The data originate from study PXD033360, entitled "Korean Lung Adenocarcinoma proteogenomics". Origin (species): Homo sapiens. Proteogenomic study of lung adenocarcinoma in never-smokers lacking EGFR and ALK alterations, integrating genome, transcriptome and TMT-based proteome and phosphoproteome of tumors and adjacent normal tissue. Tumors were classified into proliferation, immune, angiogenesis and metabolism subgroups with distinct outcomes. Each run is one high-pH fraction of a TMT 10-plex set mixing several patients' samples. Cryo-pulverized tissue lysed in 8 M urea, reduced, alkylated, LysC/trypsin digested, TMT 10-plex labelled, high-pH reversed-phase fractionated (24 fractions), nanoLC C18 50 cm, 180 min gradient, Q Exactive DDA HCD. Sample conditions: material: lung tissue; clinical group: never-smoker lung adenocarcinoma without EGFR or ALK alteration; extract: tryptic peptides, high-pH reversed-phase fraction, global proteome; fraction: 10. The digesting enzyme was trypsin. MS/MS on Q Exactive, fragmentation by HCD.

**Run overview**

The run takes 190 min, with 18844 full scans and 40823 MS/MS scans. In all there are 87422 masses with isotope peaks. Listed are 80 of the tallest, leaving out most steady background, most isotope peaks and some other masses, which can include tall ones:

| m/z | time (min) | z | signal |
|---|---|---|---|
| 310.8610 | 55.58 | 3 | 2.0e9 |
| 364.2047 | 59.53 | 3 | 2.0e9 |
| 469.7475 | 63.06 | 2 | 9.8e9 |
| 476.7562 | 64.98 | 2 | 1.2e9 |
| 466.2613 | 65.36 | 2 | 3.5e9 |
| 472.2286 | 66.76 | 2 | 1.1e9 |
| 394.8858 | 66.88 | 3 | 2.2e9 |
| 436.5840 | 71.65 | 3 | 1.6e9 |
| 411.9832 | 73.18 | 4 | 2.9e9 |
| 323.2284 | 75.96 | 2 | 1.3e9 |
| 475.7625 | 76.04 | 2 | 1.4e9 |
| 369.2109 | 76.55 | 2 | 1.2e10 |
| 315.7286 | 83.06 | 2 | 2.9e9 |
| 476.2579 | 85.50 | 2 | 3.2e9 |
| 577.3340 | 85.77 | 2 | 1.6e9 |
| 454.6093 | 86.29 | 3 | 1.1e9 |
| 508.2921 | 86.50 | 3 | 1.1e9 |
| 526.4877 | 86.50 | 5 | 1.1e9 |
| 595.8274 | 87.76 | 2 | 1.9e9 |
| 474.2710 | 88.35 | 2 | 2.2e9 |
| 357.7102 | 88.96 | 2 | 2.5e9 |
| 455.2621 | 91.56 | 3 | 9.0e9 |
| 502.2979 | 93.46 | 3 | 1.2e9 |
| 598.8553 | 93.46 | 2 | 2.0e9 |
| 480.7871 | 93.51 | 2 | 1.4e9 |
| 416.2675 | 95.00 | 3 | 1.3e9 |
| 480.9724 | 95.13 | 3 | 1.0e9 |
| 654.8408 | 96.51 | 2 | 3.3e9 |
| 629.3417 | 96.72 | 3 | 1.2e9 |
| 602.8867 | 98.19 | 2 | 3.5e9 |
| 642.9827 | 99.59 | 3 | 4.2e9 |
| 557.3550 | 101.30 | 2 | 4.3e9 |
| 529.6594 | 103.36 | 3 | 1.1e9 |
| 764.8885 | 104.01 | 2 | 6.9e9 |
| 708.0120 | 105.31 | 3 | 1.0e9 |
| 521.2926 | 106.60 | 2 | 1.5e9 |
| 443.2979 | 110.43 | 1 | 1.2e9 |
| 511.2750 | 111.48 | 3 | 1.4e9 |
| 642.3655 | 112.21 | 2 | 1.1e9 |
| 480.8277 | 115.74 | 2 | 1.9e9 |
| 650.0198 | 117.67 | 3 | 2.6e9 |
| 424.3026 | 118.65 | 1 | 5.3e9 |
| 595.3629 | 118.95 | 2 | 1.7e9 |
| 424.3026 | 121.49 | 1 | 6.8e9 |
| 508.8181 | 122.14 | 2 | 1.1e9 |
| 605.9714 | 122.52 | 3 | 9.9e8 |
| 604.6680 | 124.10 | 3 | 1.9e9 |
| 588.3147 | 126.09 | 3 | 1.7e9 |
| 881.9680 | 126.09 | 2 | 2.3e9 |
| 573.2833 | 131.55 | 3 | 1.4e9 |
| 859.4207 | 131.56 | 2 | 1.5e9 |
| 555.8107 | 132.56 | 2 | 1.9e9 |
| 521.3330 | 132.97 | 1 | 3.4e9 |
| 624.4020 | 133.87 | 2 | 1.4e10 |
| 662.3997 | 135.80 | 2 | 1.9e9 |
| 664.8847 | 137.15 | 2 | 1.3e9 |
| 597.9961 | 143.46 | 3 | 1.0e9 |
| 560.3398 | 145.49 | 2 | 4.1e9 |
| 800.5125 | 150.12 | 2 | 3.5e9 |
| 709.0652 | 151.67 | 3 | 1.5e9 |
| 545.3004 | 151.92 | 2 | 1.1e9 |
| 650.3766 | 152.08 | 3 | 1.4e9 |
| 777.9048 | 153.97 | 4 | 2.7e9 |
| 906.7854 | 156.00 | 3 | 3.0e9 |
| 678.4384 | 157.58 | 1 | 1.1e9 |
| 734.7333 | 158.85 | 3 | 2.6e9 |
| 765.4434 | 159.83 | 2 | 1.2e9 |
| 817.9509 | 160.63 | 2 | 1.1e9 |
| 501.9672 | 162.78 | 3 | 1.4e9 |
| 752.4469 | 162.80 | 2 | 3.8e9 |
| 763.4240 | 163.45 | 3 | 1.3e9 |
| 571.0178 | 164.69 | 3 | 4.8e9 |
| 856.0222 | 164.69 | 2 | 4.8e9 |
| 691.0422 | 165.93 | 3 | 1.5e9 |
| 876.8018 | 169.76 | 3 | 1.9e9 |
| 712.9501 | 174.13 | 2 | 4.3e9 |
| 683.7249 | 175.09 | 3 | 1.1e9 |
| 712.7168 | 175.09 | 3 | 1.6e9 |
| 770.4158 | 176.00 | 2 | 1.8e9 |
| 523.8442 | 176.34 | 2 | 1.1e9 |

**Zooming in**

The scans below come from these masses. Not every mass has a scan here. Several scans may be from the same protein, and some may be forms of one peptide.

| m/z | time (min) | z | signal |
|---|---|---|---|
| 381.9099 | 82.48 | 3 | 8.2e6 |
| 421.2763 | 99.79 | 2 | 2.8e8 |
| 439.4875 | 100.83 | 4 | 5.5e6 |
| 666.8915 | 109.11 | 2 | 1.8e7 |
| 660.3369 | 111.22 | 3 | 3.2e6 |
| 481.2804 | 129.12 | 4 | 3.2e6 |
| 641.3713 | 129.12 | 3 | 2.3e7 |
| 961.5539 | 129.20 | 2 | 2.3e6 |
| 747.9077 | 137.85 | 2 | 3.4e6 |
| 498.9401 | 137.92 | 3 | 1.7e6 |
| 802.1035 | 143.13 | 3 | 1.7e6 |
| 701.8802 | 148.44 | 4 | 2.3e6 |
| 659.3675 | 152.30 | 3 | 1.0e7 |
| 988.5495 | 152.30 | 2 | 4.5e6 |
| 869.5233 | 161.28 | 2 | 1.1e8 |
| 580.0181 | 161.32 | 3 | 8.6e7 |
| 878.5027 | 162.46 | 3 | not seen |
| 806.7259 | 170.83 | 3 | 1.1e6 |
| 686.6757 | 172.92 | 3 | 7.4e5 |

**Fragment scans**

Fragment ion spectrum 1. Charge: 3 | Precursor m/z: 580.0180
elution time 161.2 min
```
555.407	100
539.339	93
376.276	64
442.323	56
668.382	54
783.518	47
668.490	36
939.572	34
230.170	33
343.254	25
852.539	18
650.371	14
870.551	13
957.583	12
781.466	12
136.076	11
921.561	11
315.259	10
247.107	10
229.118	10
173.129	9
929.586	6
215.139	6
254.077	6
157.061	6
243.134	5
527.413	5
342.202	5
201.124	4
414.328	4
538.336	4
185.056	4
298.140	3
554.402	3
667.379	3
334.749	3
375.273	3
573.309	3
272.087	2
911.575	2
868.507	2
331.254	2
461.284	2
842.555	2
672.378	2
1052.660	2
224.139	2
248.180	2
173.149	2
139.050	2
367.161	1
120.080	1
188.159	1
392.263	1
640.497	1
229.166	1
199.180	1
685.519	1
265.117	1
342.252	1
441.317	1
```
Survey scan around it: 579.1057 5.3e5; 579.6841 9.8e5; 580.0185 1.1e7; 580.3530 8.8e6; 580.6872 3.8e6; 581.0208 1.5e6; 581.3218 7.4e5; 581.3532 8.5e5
Peptide candidates:
- (+229.16)-IVLLDSSLEYK(+229.16) (99%)
What each peak is: 555.41 [b3], 539.34 [y2], 376.28 [y1], 442.32 [b2], 668.38 [y3], 783.52 [b5], 668.49 [b4], 939.57 [b7-H2O], 230.17 [whole tag], 343.25 [b1], 852.54 [b6-H2O], 650.37 [y3-H2O], 870.55 [b6], 957.58 [b7], 781.47 [y4], 136.08 [Imm-Y], 315.26 [a1], 229.12 [internal-LD], 173.13 [internal-SL-CO], 929.59 [a7], 215.14 [internal-LE-CO], 243.13 [internal-LE], 527.41 [a3], 342.20 [internal-LLD], 201.12 [internal-SL], 414.33 [a2], 842.56 [a6], 1052.66 [b8-H2O], 640.50 [a4]

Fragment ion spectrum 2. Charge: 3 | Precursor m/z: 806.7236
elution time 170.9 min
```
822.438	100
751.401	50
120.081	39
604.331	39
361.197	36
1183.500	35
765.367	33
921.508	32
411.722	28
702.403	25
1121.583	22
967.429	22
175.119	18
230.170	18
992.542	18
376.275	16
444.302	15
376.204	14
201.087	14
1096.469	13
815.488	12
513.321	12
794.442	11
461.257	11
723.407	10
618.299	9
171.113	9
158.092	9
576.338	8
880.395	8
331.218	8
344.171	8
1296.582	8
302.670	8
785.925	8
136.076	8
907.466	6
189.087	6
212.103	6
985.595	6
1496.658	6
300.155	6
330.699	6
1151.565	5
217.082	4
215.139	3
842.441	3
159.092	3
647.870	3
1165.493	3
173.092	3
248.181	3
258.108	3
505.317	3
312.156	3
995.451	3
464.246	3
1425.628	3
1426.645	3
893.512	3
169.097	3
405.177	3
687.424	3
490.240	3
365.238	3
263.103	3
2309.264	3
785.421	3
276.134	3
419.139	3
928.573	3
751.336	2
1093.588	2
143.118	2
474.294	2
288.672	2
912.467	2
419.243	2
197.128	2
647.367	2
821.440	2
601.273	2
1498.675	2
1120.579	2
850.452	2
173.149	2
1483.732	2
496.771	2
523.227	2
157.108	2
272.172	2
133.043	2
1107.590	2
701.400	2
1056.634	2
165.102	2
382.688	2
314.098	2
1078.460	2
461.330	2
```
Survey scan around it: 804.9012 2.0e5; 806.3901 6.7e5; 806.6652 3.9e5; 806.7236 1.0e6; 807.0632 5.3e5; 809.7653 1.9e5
Peptide candidates:
- (+229.16)-TLC(+57.02)FAVAEISESDFQEWR isolated at M+1 (99%)
What each peak is: 822.44 [b5], 751.40 [b4], 120.08 [Imm-F], 604.33 [b3], 361.20 [y2], 1183.50 [y9], 765.37 [y5], 921.51 [b6], 1121.58 [b8], 967.43 [y7], 175.12 [y1], 230.17 [whole tag], 992.54 [b7], 444.30 [b2], 201.09 [internal-AE], 1096.47 [y8], 794.44 [a5], 723.41 [a4], 618.30 [y4], 171.11 [internal-AV], 158.09 [y1-NH3], 576.34 [a3], 880.40 [y6], 331.22 [b1], 344.17 [y2-NH3], 1296.58 [y10], 189.09 [internal-SE-CO], 1496.66 [y12], 300.16 [internal-VAE], 217.08 [internal-SE], 159.09 [Imm-W], 1165.49 [y9-H2O], 173.09 [internal-AE-CO], 258.11 [internal-QE], 1425.63 [y11], 893.51 [a6], 405.18 [internal-FQE], 490.24 [y3], 263.10 [internal-DF], 276.13 [internal-FQ], 419.14 [internal-SESD], 1093.59 [a8], 143.12 [internal-AV-CO], 601.27 [y4-NH3], 157.11 [y1-H2O], 133.04 [Imm-C(cam)], 1078.46 [y8-H2O]

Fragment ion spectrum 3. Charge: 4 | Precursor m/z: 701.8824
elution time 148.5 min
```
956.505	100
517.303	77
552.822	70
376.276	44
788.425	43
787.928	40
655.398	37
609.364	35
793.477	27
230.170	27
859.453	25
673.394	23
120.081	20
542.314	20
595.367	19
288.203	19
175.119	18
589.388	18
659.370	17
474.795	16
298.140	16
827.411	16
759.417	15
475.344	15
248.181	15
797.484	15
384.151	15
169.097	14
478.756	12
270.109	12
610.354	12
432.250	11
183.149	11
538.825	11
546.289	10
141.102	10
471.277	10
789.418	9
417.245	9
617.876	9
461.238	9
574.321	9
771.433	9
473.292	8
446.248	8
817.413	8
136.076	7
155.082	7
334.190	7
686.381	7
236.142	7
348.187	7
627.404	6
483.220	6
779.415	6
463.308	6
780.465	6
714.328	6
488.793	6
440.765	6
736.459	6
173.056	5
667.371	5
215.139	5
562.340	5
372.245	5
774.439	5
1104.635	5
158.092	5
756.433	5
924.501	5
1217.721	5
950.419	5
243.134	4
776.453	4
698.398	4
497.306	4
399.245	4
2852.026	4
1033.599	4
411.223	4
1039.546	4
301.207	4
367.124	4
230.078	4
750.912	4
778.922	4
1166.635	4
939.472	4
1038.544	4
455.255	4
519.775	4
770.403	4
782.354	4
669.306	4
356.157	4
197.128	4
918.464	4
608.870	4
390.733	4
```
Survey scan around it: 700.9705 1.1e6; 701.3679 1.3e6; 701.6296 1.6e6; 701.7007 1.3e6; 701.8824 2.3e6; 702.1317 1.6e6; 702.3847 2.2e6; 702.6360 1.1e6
Peptide candidates:
- (+229.16)-AATHGLM(+15.99)LGALQGDGPLPAELEELR (85%)
What each peak is: 956.51 [y8], 230.17 [whole tag], 859.45 [y7], 288.20 [y2], 175.12 [y1], 659.37 [y5], 298.14 [internal-PAE], 478.76 [y8++], 270.11 [internal-DGP], 610.35 [b4], 546.29 [y4], 417.25 [y3], 473.29 [b3], 334.19 [b5++], 780.47 [b6], 667.37 [b5], 372.25 [b2], 1104.64 [b10-CH4SO], 158.09 [y1-NH3], 1217.72 [b11-CH4SO], 1033.60 [b9-CH4SO], 411.22 [internal-LPAE], 301.21 [b1], 230.08 [internal-GDG], 1166.64 [y10], 939.47 [y8-NH3], 770.40 [y6-H2O], 669.31 [internal-PAELEE], 390.73 [b6++]

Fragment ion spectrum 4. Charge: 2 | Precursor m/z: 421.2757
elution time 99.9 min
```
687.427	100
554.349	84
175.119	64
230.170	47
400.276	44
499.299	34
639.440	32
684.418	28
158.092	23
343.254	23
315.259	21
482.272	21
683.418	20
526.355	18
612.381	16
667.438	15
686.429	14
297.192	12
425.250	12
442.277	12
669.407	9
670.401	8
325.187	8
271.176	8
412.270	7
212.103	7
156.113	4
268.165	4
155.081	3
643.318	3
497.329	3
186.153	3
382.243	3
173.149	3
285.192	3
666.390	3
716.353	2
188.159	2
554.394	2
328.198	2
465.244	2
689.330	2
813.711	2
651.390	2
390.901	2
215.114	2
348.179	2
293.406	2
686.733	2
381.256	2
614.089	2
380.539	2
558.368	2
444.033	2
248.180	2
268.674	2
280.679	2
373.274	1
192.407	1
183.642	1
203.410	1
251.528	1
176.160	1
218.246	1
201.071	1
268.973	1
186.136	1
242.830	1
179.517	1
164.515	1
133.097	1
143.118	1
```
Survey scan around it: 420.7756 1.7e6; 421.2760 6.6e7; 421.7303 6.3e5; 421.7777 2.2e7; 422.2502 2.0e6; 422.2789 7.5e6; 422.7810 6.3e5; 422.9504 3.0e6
Peptide candidates: no reliable match

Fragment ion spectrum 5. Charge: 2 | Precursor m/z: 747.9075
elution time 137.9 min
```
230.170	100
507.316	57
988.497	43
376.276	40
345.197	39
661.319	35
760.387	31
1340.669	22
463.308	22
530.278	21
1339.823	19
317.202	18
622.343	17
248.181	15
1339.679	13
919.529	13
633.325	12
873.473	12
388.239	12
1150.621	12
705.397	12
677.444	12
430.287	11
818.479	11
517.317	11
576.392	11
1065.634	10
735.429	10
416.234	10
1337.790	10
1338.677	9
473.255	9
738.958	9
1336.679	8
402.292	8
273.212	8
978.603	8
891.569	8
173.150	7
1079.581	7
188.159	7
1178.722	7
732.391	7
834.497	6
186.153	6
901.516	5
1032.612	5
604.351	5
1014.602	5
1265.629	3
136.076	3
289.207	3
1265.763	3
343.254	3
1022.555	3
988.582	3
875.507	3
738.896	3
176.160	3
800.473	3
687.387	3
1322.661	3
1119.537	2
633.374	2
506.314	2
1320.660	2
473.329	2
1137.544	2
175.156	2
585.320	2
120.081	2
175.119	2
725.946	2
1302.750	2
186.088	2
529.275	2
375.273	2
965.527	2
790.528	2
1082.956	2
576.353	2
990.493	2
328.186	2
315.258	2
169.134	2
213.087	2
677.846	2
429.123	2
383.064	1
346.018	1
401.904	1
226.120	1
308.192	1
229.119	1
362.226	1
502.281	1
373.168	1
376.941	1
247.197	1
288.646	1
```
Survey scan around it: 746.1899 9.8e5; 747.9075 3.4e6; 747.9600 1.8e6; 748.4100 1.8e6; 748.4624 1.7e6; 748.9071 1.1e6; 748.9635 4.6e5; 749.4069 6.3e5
Peptide candidates:
- (+229.16)-DAGGMVIDMK(+229.16) (99%)
What each peak is: 230.17 [whole tag], 507.32 [y2], 988.50 [b8], 376.28 [y1], 345.20 [b1], 661.32 [b5], 760.39 [b6], 530.28 [b4], 317.20 [a1], 622.34 [y3], 633.33 [a5], 873.47 [b7], 388.24 [a2], 1150.62 [y9], 735.43 [y4], 416.23 [b2], 473.26 [b3], 1079.58 [y8], 732.39 [a6], 834.50 [y5], 1022.56 [y7], 738.90 [parent-H2O++], 1119.54 [b9], 186.09 [internal-AGG], 328.19 [internal-VID], 229.12 [internal-ID], 502.28 [a4]

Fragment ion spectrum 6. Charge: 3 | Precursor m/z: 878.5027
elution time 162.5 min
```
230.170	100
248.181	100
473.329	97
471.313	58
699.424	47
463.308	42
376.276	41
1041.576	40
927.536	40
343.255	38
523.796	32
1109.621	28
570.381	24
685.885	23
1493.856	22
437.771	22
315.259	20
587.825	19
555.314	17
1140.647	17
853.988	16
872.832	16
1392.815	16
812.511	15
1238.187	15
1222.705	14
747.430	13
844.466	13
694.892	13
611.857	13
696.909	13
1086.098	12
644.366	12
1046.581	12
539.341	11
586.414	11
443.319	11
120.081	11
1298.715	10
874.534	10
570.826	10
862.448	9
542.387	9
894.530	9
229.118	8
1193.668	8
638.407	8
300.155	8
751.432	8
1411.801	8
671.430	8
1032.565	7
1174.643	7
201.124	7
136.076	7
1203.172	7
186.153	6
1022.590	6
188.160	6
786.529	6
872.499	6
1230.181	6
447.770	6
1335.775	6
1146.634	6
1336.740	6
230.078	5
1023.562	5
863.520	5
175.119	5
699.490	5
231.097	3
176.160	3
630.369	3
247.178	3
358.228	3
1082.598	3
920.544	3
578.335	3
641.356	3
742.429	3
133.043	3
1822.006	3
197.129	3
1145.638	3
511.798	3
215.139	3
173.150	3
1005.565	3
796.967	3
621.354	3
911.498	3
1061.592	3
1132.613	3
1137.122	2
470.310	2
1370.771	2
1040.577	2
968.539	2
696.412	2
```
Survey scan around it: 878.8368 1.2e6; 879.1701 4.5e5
Peptide candidates:
- (+229.16)-RLFLDGDQLTLADC(+57.02)SLLPK(+229.16) (90%)
What each peak is: 230.17 [whole tag], 473.33 [y2], 376.28 [y1], 523.80 [b7++], 685.89 [b10-H2O++], 437.77 [b5++], 587.83 [b8++], 872.83 [parent-H2O+++ isotope], 844.47 [b13++], 694.89 [b10++], 644.37 [b9++], 1046.58 [b7], 586.41 [y3], 120.08 [Imm-F], 874.53 [b5], 300.16 [internal-LAD], 751.43 [b11++], 1174.64 [b8], 786.53 [y5], 872.50 [parent-H2O+++], 699.49 [y4], 742.43 [b11-H2O++], 133.04 [Imm-C(cam)], 1061.59 [y7], 1370.77 [b10-H2O]

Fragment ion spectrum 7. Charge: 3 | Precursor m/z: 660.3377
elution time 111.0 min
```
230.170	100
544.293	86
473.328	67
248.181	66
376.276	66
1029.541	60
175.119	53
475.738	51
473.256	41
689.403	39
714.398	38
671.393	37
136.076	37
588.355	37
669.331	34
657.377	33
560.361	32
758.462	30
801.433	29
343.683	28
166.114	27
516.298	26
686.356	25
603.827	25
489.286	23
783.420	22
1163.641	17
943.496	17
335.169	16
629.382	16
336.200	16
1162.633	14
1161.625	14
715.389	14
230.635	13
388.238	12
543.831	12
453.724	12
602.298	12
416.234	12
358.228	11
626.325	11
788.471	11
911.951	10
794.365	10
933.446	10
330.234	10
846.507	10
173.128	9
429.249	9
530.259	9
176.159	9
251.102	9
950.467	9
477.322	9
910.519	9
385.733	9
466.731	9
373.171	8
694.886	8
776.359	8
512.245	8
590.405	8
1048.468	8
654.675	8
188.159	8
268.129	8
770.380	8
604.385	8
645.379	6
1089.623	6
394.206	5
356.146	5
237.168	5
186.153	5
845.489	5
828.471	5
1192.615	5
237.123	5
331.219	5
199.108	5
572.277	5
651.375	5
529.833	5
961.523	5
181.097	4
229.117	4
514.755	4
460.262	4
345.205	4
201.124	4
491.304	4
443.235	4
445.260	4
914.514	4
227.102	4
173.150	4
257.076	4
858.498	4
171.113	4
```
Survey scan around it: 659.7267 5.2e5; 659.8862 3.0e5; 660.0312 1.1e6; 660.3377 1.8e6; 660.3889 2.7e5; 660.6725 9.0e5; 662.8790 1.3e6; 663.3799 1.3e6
Peptide candidates:
- (+229.16)-GEGAIGSLDYTPEERR (99%)
What each peak is: 230.17 [whole tag], 544.29 [b4], 1029.54 [b9], 175.12 [y1], 475.74 [y7++], 473.26 [b3], 714.40 [b6], 136.08 [Imm-Y], 669.33 [y5-NH3], 657.38 [b5], 801.43 [b7], 343.68 [y5++], 166.11 [y2++], 516.30 [a4], 686.36 [y5], 783.42 [b7-H2O], 335.17 [y5-NH3++], 629.38 [a5], 230.64 [y3++], 388.24 [a2], 416.23 [b2], 933.45 [y7-NH3], 173.13 [internal-SL-CO], 950.47 [y7], 466.73 [y7-H2O++], 373.17 [internal-GSLD], 512.25 [internal-PEER], 1048.47 [y8-NH3], 770.38 [y6-NH3], 394.21 [y6++], 356.15 [internal-PEE], 1192.62 [b10], 331.22 [y2], 199.11 [internal-TP], 572.28 [y4-NH3], 181.10 [internal-TP-H2O], 229.12 [internal-LD], 460.26 [y3], 201.12 [internal-SL], 443.24 [y3-NH3], 445.26 [a3], 914.51 [b8], 227.10 [internal-PE], 171.11 [internal-IG]

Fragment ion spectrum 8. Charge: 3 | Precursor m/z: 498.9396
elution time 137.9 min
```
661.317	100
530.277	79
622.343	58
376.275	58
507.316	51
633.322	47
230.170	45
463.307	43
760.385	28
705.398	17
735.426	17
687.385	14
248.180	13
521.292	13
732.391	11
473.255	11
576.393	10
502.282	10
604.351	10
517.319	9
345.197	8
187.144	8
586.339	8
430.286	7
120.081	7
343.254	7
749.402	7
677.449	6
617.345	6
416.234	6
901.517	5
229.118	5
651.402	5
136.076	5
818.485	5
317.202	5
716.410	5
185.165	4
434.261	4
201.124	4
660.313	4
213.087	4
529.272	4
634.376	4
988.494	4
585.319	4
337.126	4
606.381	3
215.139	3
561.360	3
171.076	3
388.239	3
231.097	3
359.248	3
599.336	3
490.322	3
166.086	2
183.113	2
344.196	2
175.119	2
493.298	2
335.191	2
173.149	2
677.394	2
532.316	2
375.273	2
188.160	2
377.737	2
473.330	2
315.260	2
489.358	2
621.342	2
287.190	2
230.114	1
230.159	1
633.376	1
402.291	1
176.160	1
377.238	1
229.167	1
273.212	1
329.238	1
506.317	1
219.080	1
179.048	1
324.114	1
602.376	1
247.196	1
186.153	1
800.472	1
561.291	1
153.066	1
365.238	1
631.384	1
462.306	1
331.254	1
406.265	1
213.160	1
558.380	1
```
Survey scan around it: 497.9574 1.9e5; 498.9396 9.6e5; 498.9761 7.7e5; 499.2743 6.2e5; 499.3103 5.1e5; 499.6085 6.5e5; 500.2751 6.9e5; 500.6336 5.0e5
The same neutral mass as scan 5, in a different charge state and at about the same time. Recurring here: scan 5's b4, b5, b6, b8, y1, y2, y3 and y4.
Peptide candidates:
- (+229.16)-DAGGMVIDMK(+229.16) (99%)
What each peak is: 661.32 [b5], 530.28 [b4], 622.34 [y3], 376.28 [y1], 507.32 [y2], 633.32 [a5], 230.17 [whole tag], 760.39 [b6], 735.43 [y4], 732.39 [a6], 473.26 [b3], 502.28 [a4], 345.20 [b1], 416.23 [b2], 229.12 [internal-ID], 317.20 [a1], 185.17 [internal-VI-CO], 201.12 [internal-ID-CO], 988.49 [b8], 388.24 [a2], 359.25 [y1-NH3], 213.16 [internal-VI]

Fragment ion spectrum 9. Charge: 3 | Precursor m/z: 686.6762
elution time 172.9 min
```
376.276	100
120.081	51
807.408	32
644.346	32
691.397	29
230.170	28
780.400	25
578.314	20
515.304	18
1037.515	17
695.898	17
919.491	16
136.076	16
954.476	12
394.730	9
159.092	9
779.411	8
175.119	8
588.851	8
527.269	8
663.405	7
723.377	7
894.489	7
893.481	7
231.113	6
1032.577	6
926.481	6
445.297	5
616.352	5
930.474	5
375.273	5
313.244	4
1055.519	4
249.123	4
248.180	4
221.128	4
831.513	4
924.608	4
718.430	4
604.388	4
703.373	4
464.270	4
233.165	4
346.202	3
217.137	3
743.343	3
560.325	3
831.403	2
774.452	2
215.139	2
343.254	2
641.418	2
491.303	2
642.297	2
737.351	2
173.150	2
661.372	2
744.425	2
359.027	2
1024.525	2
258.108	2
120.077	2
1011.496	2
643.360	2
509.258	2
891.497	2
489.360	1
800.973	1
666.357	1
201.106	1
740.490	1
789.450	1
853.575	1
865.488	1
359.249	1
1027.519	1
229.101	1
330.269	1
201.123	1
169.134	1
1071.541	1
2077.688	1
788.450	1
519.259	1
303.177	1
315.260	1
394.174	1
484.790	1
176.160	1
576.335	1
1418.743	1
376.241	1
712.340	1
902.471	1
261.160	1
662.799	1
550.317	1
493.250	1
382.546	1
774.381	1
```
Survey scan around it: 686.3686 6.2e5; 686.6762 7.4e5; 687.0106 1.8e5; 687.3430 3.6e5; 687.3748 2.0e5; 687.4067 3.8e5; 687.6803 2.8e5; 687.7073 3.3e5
Peptide candidates:
- (+229.16)-IGDEYFTFITDC(+47.98)K(+229.16) (90%)
What each peak is: 376.28 [y1], 120.08 [Imm-F], 807.41 [b5], 644.35 [b4], 230.17 [whole tag], 515.30 [b3], 1037.52 [b7-H2O], 136.08 [Imm-Y], 954.48 [b6], 779.41 [a5], 527.27 [y2], 231.11 [internal-FT-H2O], 926.48 [a6], 616.35 [a4], 1055.52 [b7], 249.12 [internal-FT], 221.13 [internal-FT-CO], 233.17 [internal-FI-CO], 743.34 [y4], 215.14 [internal-IT], 343.25 [b1], 642.30 [y3], 509.26 [y2-H2O], 359.25 [y1-NH3], 315.26 [a1], 261.16 [internal-FI], 493.25 [y6-H2O++]

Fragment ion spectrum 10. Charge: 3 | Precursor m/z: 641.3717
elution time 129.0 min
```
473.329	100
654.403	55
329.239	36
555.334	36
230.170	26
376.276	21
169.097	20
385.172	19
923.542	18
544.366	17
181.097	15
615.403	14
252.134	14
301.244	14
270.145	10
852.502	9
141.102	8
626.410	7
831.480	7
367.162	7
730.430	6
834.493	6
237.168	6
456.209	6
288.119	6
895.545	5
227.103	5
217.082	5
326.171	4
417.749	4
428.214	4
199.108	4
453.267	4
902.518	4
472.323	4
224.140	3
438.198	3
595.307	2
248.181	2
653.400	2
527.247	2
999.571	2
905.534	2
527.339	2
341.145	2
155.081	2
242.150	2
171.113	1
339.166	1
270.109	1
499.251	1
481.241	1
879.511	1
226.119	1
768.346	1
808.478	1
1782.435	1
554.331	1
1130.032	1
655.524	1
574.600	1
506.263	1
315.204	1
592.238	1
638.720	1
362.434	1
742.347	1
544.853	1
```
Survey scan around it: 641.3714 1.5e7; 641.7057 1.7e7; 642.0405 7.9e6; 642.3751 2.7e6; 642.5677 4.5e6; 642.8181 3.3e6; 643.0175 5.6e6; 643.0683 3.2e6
Peptide candidates:
- (+229.16)-VPEVPTAPATDAAPK(+229.16) (99%)
What each peak is: 473.33 [y2], 654.40 [b4], 329.24 [b1], 555.33 [b3], 230.17 [whole tag], 376.28 [y1], 169.10 [internal-AP], 385.17 [internal-PATD], 923.54 [b7], 544.37 [y3], 181.10 [internal-PT-H2O], 615.40 [y4], 252.13 [internal-PTA-H2O], 301.24 [a1], 270.15 [internal-PTA], 852.50 [b6], 141.10 [internal-AP-CO], 626.41 [a4], 831.48 [y6], 730.43 [y5], 834.49 [b6-H2O], 237.17 [y2++], 456.21 [internal-PATDA], 288.12 [internal-ATD], 895.55 [a7], 227.10 [internal-PE], 217.08 [internal-TD], 326.17 [internal-PEV], 199.11 [internal-PT], 902.52 [y7], 595.31 [internal-PEVPTA], 527.25 [internal-PATDAA], 999.57 [y8], 905.53 [b7-H2O], 527.34 [a3], 171.11 [internal-PT-CO], 270.11 [internal-ATD-H2O]

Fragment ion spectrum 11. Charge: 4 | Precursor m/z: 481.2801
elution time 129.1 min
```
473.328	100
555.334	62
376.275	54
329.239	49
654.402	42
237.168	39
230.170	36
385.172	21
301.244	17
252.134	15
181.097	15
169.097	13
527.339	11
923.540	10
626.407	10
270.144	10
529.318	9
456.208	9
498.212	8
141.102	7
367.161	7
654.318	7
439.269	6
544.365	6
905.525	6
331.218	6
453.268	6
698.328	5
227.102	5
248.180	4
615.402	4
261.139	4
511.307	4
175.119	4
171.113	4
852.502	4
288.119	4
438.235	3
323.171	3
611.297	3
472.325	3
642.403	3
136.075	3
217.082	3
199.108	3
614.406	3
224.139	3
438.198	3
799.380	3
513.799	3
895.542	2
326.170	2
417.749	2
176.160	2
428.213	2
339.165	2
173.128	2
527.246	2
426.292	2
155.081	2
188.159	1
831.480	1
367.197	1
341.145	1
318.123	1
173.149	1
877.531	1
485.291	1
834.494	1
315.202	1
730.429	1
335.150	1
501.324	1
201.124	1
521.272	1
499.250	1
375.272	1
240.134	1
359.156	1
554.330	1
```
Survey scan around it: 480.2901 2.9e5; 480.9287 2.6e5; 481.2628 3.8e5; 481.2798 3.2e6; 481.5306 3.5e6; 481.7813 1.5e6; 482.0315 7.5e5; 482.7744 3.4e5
The same neutral mass as scan 10, at another charge and at about the same time. Recurring here: that scan's b7, y1, y2, y2++, y3, y4, y5 and y6.
Peptide candidates:
- (+229.16)-VPEVPTAPATDAAPK(+229.16) (99%)
What each peak is: 473.33 [y2], 555.33 [b3], 376.28 [y1], 329.24 [b1], 654.40 [b4], 237.17 [y2++], 230.17 [whole tag], 385.17 [internal-PATD], 301.24 [a1], 252.13 [internal-PTA-H2O], 181.10 [internal-PT-H2O], 169.10 [internal-AP], 527.34 [a3], 923.54 [b7], 626.41 [a4], 270.14 [internal-PTA], 456.21 [internal-PATDA], 141.10 [internal-AP-CO], 544.37 [y3], 905.53 [b7-H2O], 227.10 [internal-PE], 615.40 [y4], 171.11 [internal-PT-CO], 852.50 [b6], 288.12 [internal-ATD], 438.24 [internal-PTAPA], 217.08 [internal-TD], 199.11 [internal-PT], 895.54 [a7], 326.17 [internal-PEV], 527.25 [internal-PATDAA], 426.29 [b2], 831.48 [y6], 367.20 [internal-PTAP], 834.49 [b6-H2O], 730.43 [y5], 240.13 [internal-APA], 359.16 [internal-ATDA]

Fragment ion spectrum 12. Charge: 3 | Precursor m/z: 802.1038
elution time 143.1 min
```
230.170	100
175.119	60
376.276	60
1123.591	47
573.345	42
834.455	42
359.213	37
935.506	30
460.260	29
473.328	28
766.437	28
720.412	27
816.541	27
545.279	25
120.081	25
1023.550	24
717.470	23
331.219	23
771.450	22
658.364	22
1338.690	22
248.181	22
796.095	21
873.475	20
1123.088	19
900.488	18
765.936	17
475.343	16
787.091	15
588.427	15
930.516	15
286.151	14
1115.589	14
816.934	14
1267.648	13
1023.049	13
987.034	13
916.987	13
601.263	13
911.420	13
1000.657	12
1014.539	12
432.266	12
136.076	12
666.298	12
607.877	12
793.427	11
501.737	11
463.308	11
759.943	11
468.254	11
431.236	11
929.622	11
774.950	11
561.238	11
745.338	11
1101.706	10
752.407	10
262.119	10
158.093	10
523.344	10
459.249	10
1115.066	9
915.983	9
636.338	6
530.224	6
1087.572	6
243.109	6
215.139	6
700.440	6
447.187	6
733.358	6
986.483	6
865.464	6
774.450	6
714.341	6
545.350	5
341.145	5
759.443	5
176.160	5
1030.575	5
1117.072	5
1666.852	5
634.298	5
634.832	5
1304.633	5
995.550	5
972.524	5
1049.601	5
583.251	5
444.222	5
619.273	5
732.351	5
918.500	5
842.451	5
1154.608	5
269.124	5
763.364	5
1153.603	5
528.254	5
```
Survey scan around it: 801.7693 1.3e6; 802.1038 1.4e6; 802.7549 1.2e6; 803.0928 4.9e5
Peptide candidates:
- (+229.16)-ETLFNTLANNREIINQQR isolated at M+1 (99%)
What each peak is: 230.17 [whole tag], 175.12 [y1], 573.35 [b3], 834.46 [b5], 359.21 [b1], 935.51 [b6], 460.26 [b2], 720.41 [b4], 545.28 [y4], 120.08 [Imm-F], 1023.55 [y17++ isotope], 331.22 [a1], 771.45 [y6], 658.36 [y5], 1338.69 [y11-NH3], 796.10 [parent-NH3+++], 873.48 [b13++], 900.49 [y7], 286.15 [y2-NH3], 816.93 [b12++], 1267.65 [y10-NH3], 1023.05 [y17++], 987.03 [b15++], 1014.54 [y17-NH3++], 432.27 [a2], 431.24 [y3], 752.41 [b11++], 262.12 [internal-FN], 158.09 [y1-NH3], 915.98 [y15++], 243.11 [internal-NQ], 215.14 [internal-TL], 545.35 [a3], 1030.58 [b7-H2O], 1666.85 [y14-NH3], 972.52 [y16++], 842.45 [y14++], 1154.61 [y9-NH3 isotope], 1153.60 [y9-NH3], 528.25 [y4-NH3]

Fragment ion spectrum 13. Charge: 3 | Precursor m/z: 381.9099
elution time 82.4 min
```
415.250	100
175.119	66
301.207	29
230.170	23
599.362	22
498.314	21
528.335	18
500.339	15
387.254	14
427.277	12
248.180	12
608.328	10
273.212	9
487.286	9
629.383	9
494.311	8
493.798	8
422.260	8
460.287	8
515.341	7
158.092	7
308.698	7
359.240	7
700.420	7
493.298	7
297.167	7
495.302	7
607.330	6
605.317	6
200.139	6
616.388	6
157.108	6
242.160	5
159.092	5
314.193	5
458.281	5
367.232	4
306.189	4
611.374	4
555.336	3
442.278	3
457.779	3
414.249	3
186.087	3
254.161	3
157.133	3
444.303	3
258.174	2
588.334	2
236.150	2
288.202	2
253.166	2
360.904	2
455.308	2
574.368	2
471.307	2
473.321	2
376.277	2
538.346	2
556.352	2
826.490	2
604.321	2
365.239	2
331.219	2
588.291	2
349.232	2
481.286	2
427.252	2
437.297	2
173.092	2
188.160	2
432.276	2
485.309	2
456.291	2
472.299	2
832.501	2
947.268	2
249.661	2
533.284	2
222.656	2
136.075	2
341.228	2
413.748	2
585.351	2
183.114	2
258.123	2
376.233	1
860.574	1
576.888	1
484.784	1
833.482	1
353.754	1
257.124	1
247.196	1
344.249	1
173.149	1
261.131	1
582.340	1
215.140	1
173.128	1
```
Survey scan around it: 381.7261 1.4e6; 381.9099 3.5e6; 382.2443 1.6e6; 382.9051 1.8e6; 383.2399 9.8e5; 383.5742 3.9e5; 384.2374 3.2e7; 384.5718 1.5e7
Peptide candidates:
- (+229.16)-ANITAIRR (99%)
What each peak is: 415.25 [b2], 175.12 [y1], 301.21 [b1], 230.17 [whole tag], 599.36 [y5-NH3], 498.31 [y4-NH3], 528.34 [b3], 500.34 [a3], 387.25 [a2], 427.28 [y3-NH3], 273.21 [a1], 629.38 [b4], 422.26 [y7++], 515.34 [y4], 158.09 [y1-NH3], 308.70 [y5++], 700.42 [b5], 616.39 [y5], 157.11 [y1-H2O], 314.19 [y2-NH3], 611.37 [b4-H2O], 442.28 [internal-TAIR], 444.30 [y3], 258.17 [y4++], 826.49 [y7-NH3], 365.24 [y6++], 331.22 [y2], 173.09 [internal-TA], 485.31 [b7++], 249.66 [y4-NH3++], 222.66 [y3++], 341.23 [internal-AIR], 413.75 [y7-NH3++], 376.23 [parent-NH3+++], 215.14 [internal-IT]

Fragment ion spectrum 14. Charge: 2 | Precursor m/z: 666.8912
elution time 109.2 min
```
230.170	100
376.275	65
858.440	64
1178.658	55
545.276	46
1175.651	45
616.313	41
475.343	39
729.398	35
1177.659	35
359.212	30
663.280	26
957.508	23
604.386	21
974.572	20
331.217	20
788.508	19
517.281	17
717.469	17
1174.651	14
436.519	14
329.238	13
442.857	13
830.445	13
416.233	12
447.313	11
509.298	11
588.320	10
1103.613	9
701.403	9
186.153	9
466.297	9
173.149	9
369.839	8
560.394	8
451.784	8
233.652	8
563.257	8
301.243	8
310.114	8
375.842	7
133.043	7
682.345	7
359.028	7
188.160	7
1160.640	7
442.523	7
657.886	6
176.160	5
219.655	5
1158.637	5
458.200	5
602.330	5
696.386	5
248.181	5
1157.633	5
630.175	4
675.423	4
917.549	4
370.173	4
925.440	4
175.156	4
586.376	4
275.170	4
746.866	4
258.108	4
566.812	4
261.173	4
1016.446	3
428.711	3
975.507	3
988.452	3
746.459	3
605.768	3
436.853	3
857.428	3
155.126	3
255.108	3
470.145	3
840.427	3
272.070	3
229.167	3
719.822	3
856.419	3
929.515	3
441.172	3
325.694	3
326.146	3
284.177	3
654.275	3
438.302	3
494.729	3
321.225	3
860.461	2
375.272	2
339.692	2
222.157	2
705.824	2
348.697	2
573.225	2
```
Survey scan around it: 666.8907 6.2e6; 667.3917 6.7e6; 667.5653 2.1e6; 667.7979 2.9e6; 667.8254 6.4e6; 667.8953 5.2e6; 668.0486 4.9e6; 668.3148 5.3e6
Peptide candidates:
- (+229.16)-EGEALEVK(+229.16) (99%)
What each peak is: 230.17 [whole tag], 376.28 [y1], 858.44 [b6], 545.28 [b3], 616.31 [b4], 475.34 [y2], 729.40 [b5], 359.21 [b1], 957.51 [b7], 604.39 [y3], 974.57 [y7], 331.22 [a1], 788.51 [y5], 517.28 [a3], 717.47 [y4], 830.45 [a6], 416.23 [b2], 588.32 [a4], 701.40 [a5], 657.89 [parent-H2O++], 917.55 [y6], 586.38 [y3-H2O], 258.11 [internal-GEA], 840.43 [b6-H2O], 929.52 [a7]

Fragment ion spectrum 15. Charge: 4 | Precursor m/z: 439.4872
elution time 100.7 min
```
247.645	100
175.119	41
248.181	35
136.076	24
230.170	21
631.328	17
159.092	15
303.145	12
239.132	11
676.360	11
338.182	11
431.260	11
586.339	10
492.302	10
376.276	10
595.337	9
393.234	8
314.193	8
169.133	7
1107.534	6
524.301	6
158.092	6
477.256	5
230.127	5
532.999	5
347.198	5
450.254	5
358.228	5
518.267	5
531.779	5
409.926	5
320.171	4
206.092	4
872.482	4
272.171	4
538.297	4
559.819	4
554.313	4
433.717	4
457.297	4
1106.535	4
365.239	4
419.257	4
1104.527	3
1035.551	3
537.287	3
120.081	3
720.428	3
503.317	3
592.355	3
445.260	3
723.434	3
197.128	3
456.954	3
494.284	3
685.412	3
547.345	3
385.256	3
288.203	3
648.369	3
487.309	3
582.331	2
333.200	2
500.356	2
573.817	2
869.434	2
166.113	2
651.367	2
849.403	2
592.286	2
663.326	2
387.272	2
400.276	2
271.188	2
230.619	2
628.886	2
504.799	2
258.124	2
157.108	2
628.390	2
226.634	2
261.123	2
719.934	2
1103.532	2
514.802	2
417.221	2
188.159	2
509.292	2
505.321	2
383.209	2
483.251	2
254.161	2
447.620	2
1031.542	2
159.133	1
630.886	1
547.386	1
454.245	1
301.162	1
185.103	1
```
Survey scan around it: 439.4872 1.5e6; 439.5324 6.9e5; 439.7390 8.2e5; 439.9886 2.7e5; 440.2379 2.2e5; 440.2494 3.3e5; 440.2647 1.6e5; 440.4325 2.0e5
Peptide candidates:
- (+229.16)-YGSRPVWADYRR (99%)
What each peak is: 247.65 [y3++], 175.12 [y1], 136.08 [Imm-Y], 230.17 [whole tag], 631.33 [b9++], 159.09 [Imm-W], 239.13 [y3-NH3++], 676.36 [b4-NH3], 393.23 [b1], 314.19 [y2-NH3], 169.13 [internal-PV-CO], 158.09 [y1-NH3], 477.26 [y3-NH3], 230.13 [internal-WA-CO], 347.20 [b4++], 450.25 [b2], 531.78 [y8++], 320.17 [internal-YR], 872.48 [b6-NH3], 538.30 [b7++], 433.72 [y6++], 365.24 [a1], 537.29 [b3], 445.26 [b6++], 197.13 [internal-PV], 494.28 [y3], 573.82 [b8++], 166.11 [y2++], 849.40 [y6-NH3], 592.29 [y4-NH3], 663.33 [y5-NH3], 258.12 [internal-WA], 157.11 [y1-H2O], 509.29 [a3], 383.21 [internal-PVW], 483.25 [y7++], 254.16 [internal-RP], 454.25 [internal-PVWA], 301.16 [internal-GSR]

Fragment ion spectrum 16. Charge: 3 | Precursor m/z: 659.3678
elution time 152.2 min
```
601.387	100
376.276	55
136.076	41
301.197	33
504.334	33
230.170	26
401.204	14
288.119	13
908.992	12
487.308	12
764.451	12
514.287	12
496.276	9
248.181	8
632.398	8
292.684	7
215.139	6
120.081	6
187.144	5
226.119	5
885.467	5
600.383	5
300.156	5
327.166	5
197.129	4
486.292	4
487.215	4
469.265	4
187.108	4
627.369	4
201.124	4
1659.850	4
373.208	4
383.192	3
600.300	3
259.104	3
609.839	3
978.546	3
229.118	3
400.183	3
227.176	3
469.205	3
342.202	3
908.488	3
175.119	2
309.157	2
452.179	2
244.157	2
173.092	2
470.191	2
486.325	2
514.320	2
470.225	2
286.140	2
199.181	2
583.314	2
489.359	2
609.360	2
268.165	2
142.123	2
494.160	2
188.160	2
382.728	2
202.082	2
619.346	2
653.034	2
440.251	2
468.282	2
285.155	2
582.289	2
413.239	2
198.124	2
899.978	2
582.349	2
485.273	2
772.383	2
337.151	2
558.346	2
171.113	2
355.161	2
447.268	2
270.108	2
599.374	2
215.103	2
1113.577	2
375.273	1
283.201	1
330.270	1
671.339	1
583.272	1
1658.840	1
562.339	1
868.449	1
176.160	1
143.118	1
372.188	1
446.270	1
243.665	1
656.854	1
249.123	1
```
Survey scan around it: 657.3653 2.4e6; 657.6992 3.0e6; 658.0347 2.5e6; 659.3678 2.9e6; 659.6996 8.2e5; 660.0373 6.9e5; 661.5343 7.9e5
Peptide candidates:
- ITADLLSNGIDVYPQK(+229.16) (99%)
What each peak is: 601.39 [y3], 376.28 [y1], 136.08 [Imm-Y], 301.20 [y3++], 504.33 [y2], 230.17 [whole tag], 401.20 [b4], 288.12 [internal-TAD], 487.31 [y2-NH3], 764.45 [y4], 514.29 [b5], 496.28 [b5-H2O], 292.68 [y3-NH3++], 215.14 [b2], 187.14 [a2], 226.12 [internal-PQ], 885.47 [b9], 300.16 [internal-ADL], 197.13 [b2-H2O], 486.29 [a5], 187.11 [internal-DV-CO], 627.37 [b6], 201.12 [internal-LS], 373.21 [a4], 383.19 [b4-H2O], 259.10 [internal-SNG], 978.55 [y6], 229.12 [internal-DL], 400.18 [internal-NGID], 227.18 [internal-LL], 342.20 [internal-DLL], 244.16 [y2-NH3++], 173.09 [internal-TA], 486.33 [y2-H2O], 286.14 [internal-GID], 199.18 [internal-LL-CO], 609.36 [b6-H2O], 268.17 [b3-H2O], 382.73 [y4++], 202.08 [internal-SN], 285.16 [internal-NGI], 413.24 [internal-ADLL], 198.12 [internal-PQ-CO], 171.11 [internal-GI], 270.11 [internal-TAD-H2O], 599.37 [a6], 215.10 [internal-DV], 1113.58 [b11], 868.45 [b9-NH3], 143.12 [internal-GI-CO], 372.19 [internal-LSNG]

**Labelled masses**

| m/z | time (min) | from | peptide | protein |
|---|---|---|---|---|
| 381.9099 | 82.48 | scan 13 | (+229.16)-ANITAIRR | CCT3 |
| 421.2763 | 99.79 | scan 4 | unknown | - |
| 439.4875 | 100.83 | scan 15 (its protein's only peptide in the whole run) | (+229.16)-YGSRPVWADYRR | MRPS18B (rests on one peptide) |
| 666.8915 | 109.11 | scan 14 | (+229.16)-EGEALEVK(+229.16) | TOMM70 |
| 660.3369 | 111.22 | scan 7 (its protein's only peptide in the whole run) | (+229.16)-GEGAIGSLDYTPEERR | UBE2J1 (rests on one peptide) |
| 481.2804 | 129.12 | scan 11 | (+229.16)-VPEVPTAPATDAAPK(+229.16) | SEPTIN9 |
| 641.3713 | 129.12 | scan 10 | (+229.16)-VPEVPTAPATDAAPK(+229.16) | SEPTIN9 |
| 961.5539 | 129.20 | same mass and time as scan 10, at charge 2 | (+229.16)-VPEVPTAPATDAAPK(+229.16) | SEPTIN9 |
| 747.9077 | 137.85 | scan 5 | (+229.16)-DAGGMVIDMK(+229.16) | NUP214 |
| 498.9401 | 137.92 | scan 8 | (+229.16)-DAGGMVIDMK(+229.16) | NUP214 |
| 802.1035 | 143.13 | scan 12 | (+229.16)-ETLFNTLANNREIINQQR isolated at M+1 | NUP214 |
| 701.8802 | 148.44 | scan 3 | (+229.16)-AATHGLM(+15.99)LGALQGDGPLPAELEELR | RUSF1 |
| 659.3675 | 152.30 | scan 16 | ITADLLSNGIDVYPQK(+229.16) | SEPTIN9 |
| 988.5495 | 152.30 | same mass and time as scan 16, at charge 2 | ITADLLSNGIDVYPQK(+229.16) | SEPTIN9 |
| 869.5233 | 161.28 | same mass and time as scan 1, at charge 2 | (+229.16)-IVLLDSSLEYK(+229.16) | CCT3 |
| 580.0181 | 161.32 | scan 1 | (+229.16)-IVLLDSSLEYK(+229.16) | CCT3 |
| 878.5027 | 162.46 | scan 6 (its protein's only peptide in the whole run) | (+229.16)-RLFLDGDQLTLADC(+57.02)SLLPK(+229.16) | CLIC2 (rests on one peptide) |
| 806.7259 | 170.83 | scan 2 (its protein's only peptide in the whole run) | (+229.16)-TLC(+57.02)FAVAEISESDFQEWR isolated at M+1 | ATP8A1 (or a close relative) (rests on one peptide) |
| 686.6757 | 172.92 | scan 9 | (+229.16)-IGDEYFTFITDC(+47.98)K(+229.16) | CCT3 |

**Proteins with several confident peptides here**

- Scans 1, 9 and 13: 3 peptides of T-complex protein 1 subunit gamma (CCT3, P49368). These scans cover residues 238-248, 307-314 and 355-367 of its 545 residues.
- Scans 5, 8 and 12: 2 peptides of Nuclear pore complex protein Nup214 (NUP214, P35658). These scans cover residues 147-156 and 855-872 of its 2090 residues.
- Scans 10, 11 and 16: 2 peptides of Septin-9 (SEPTIN9, Q9UHD8). These scans cover residues 172-186 and 461-476 of its 586 residues.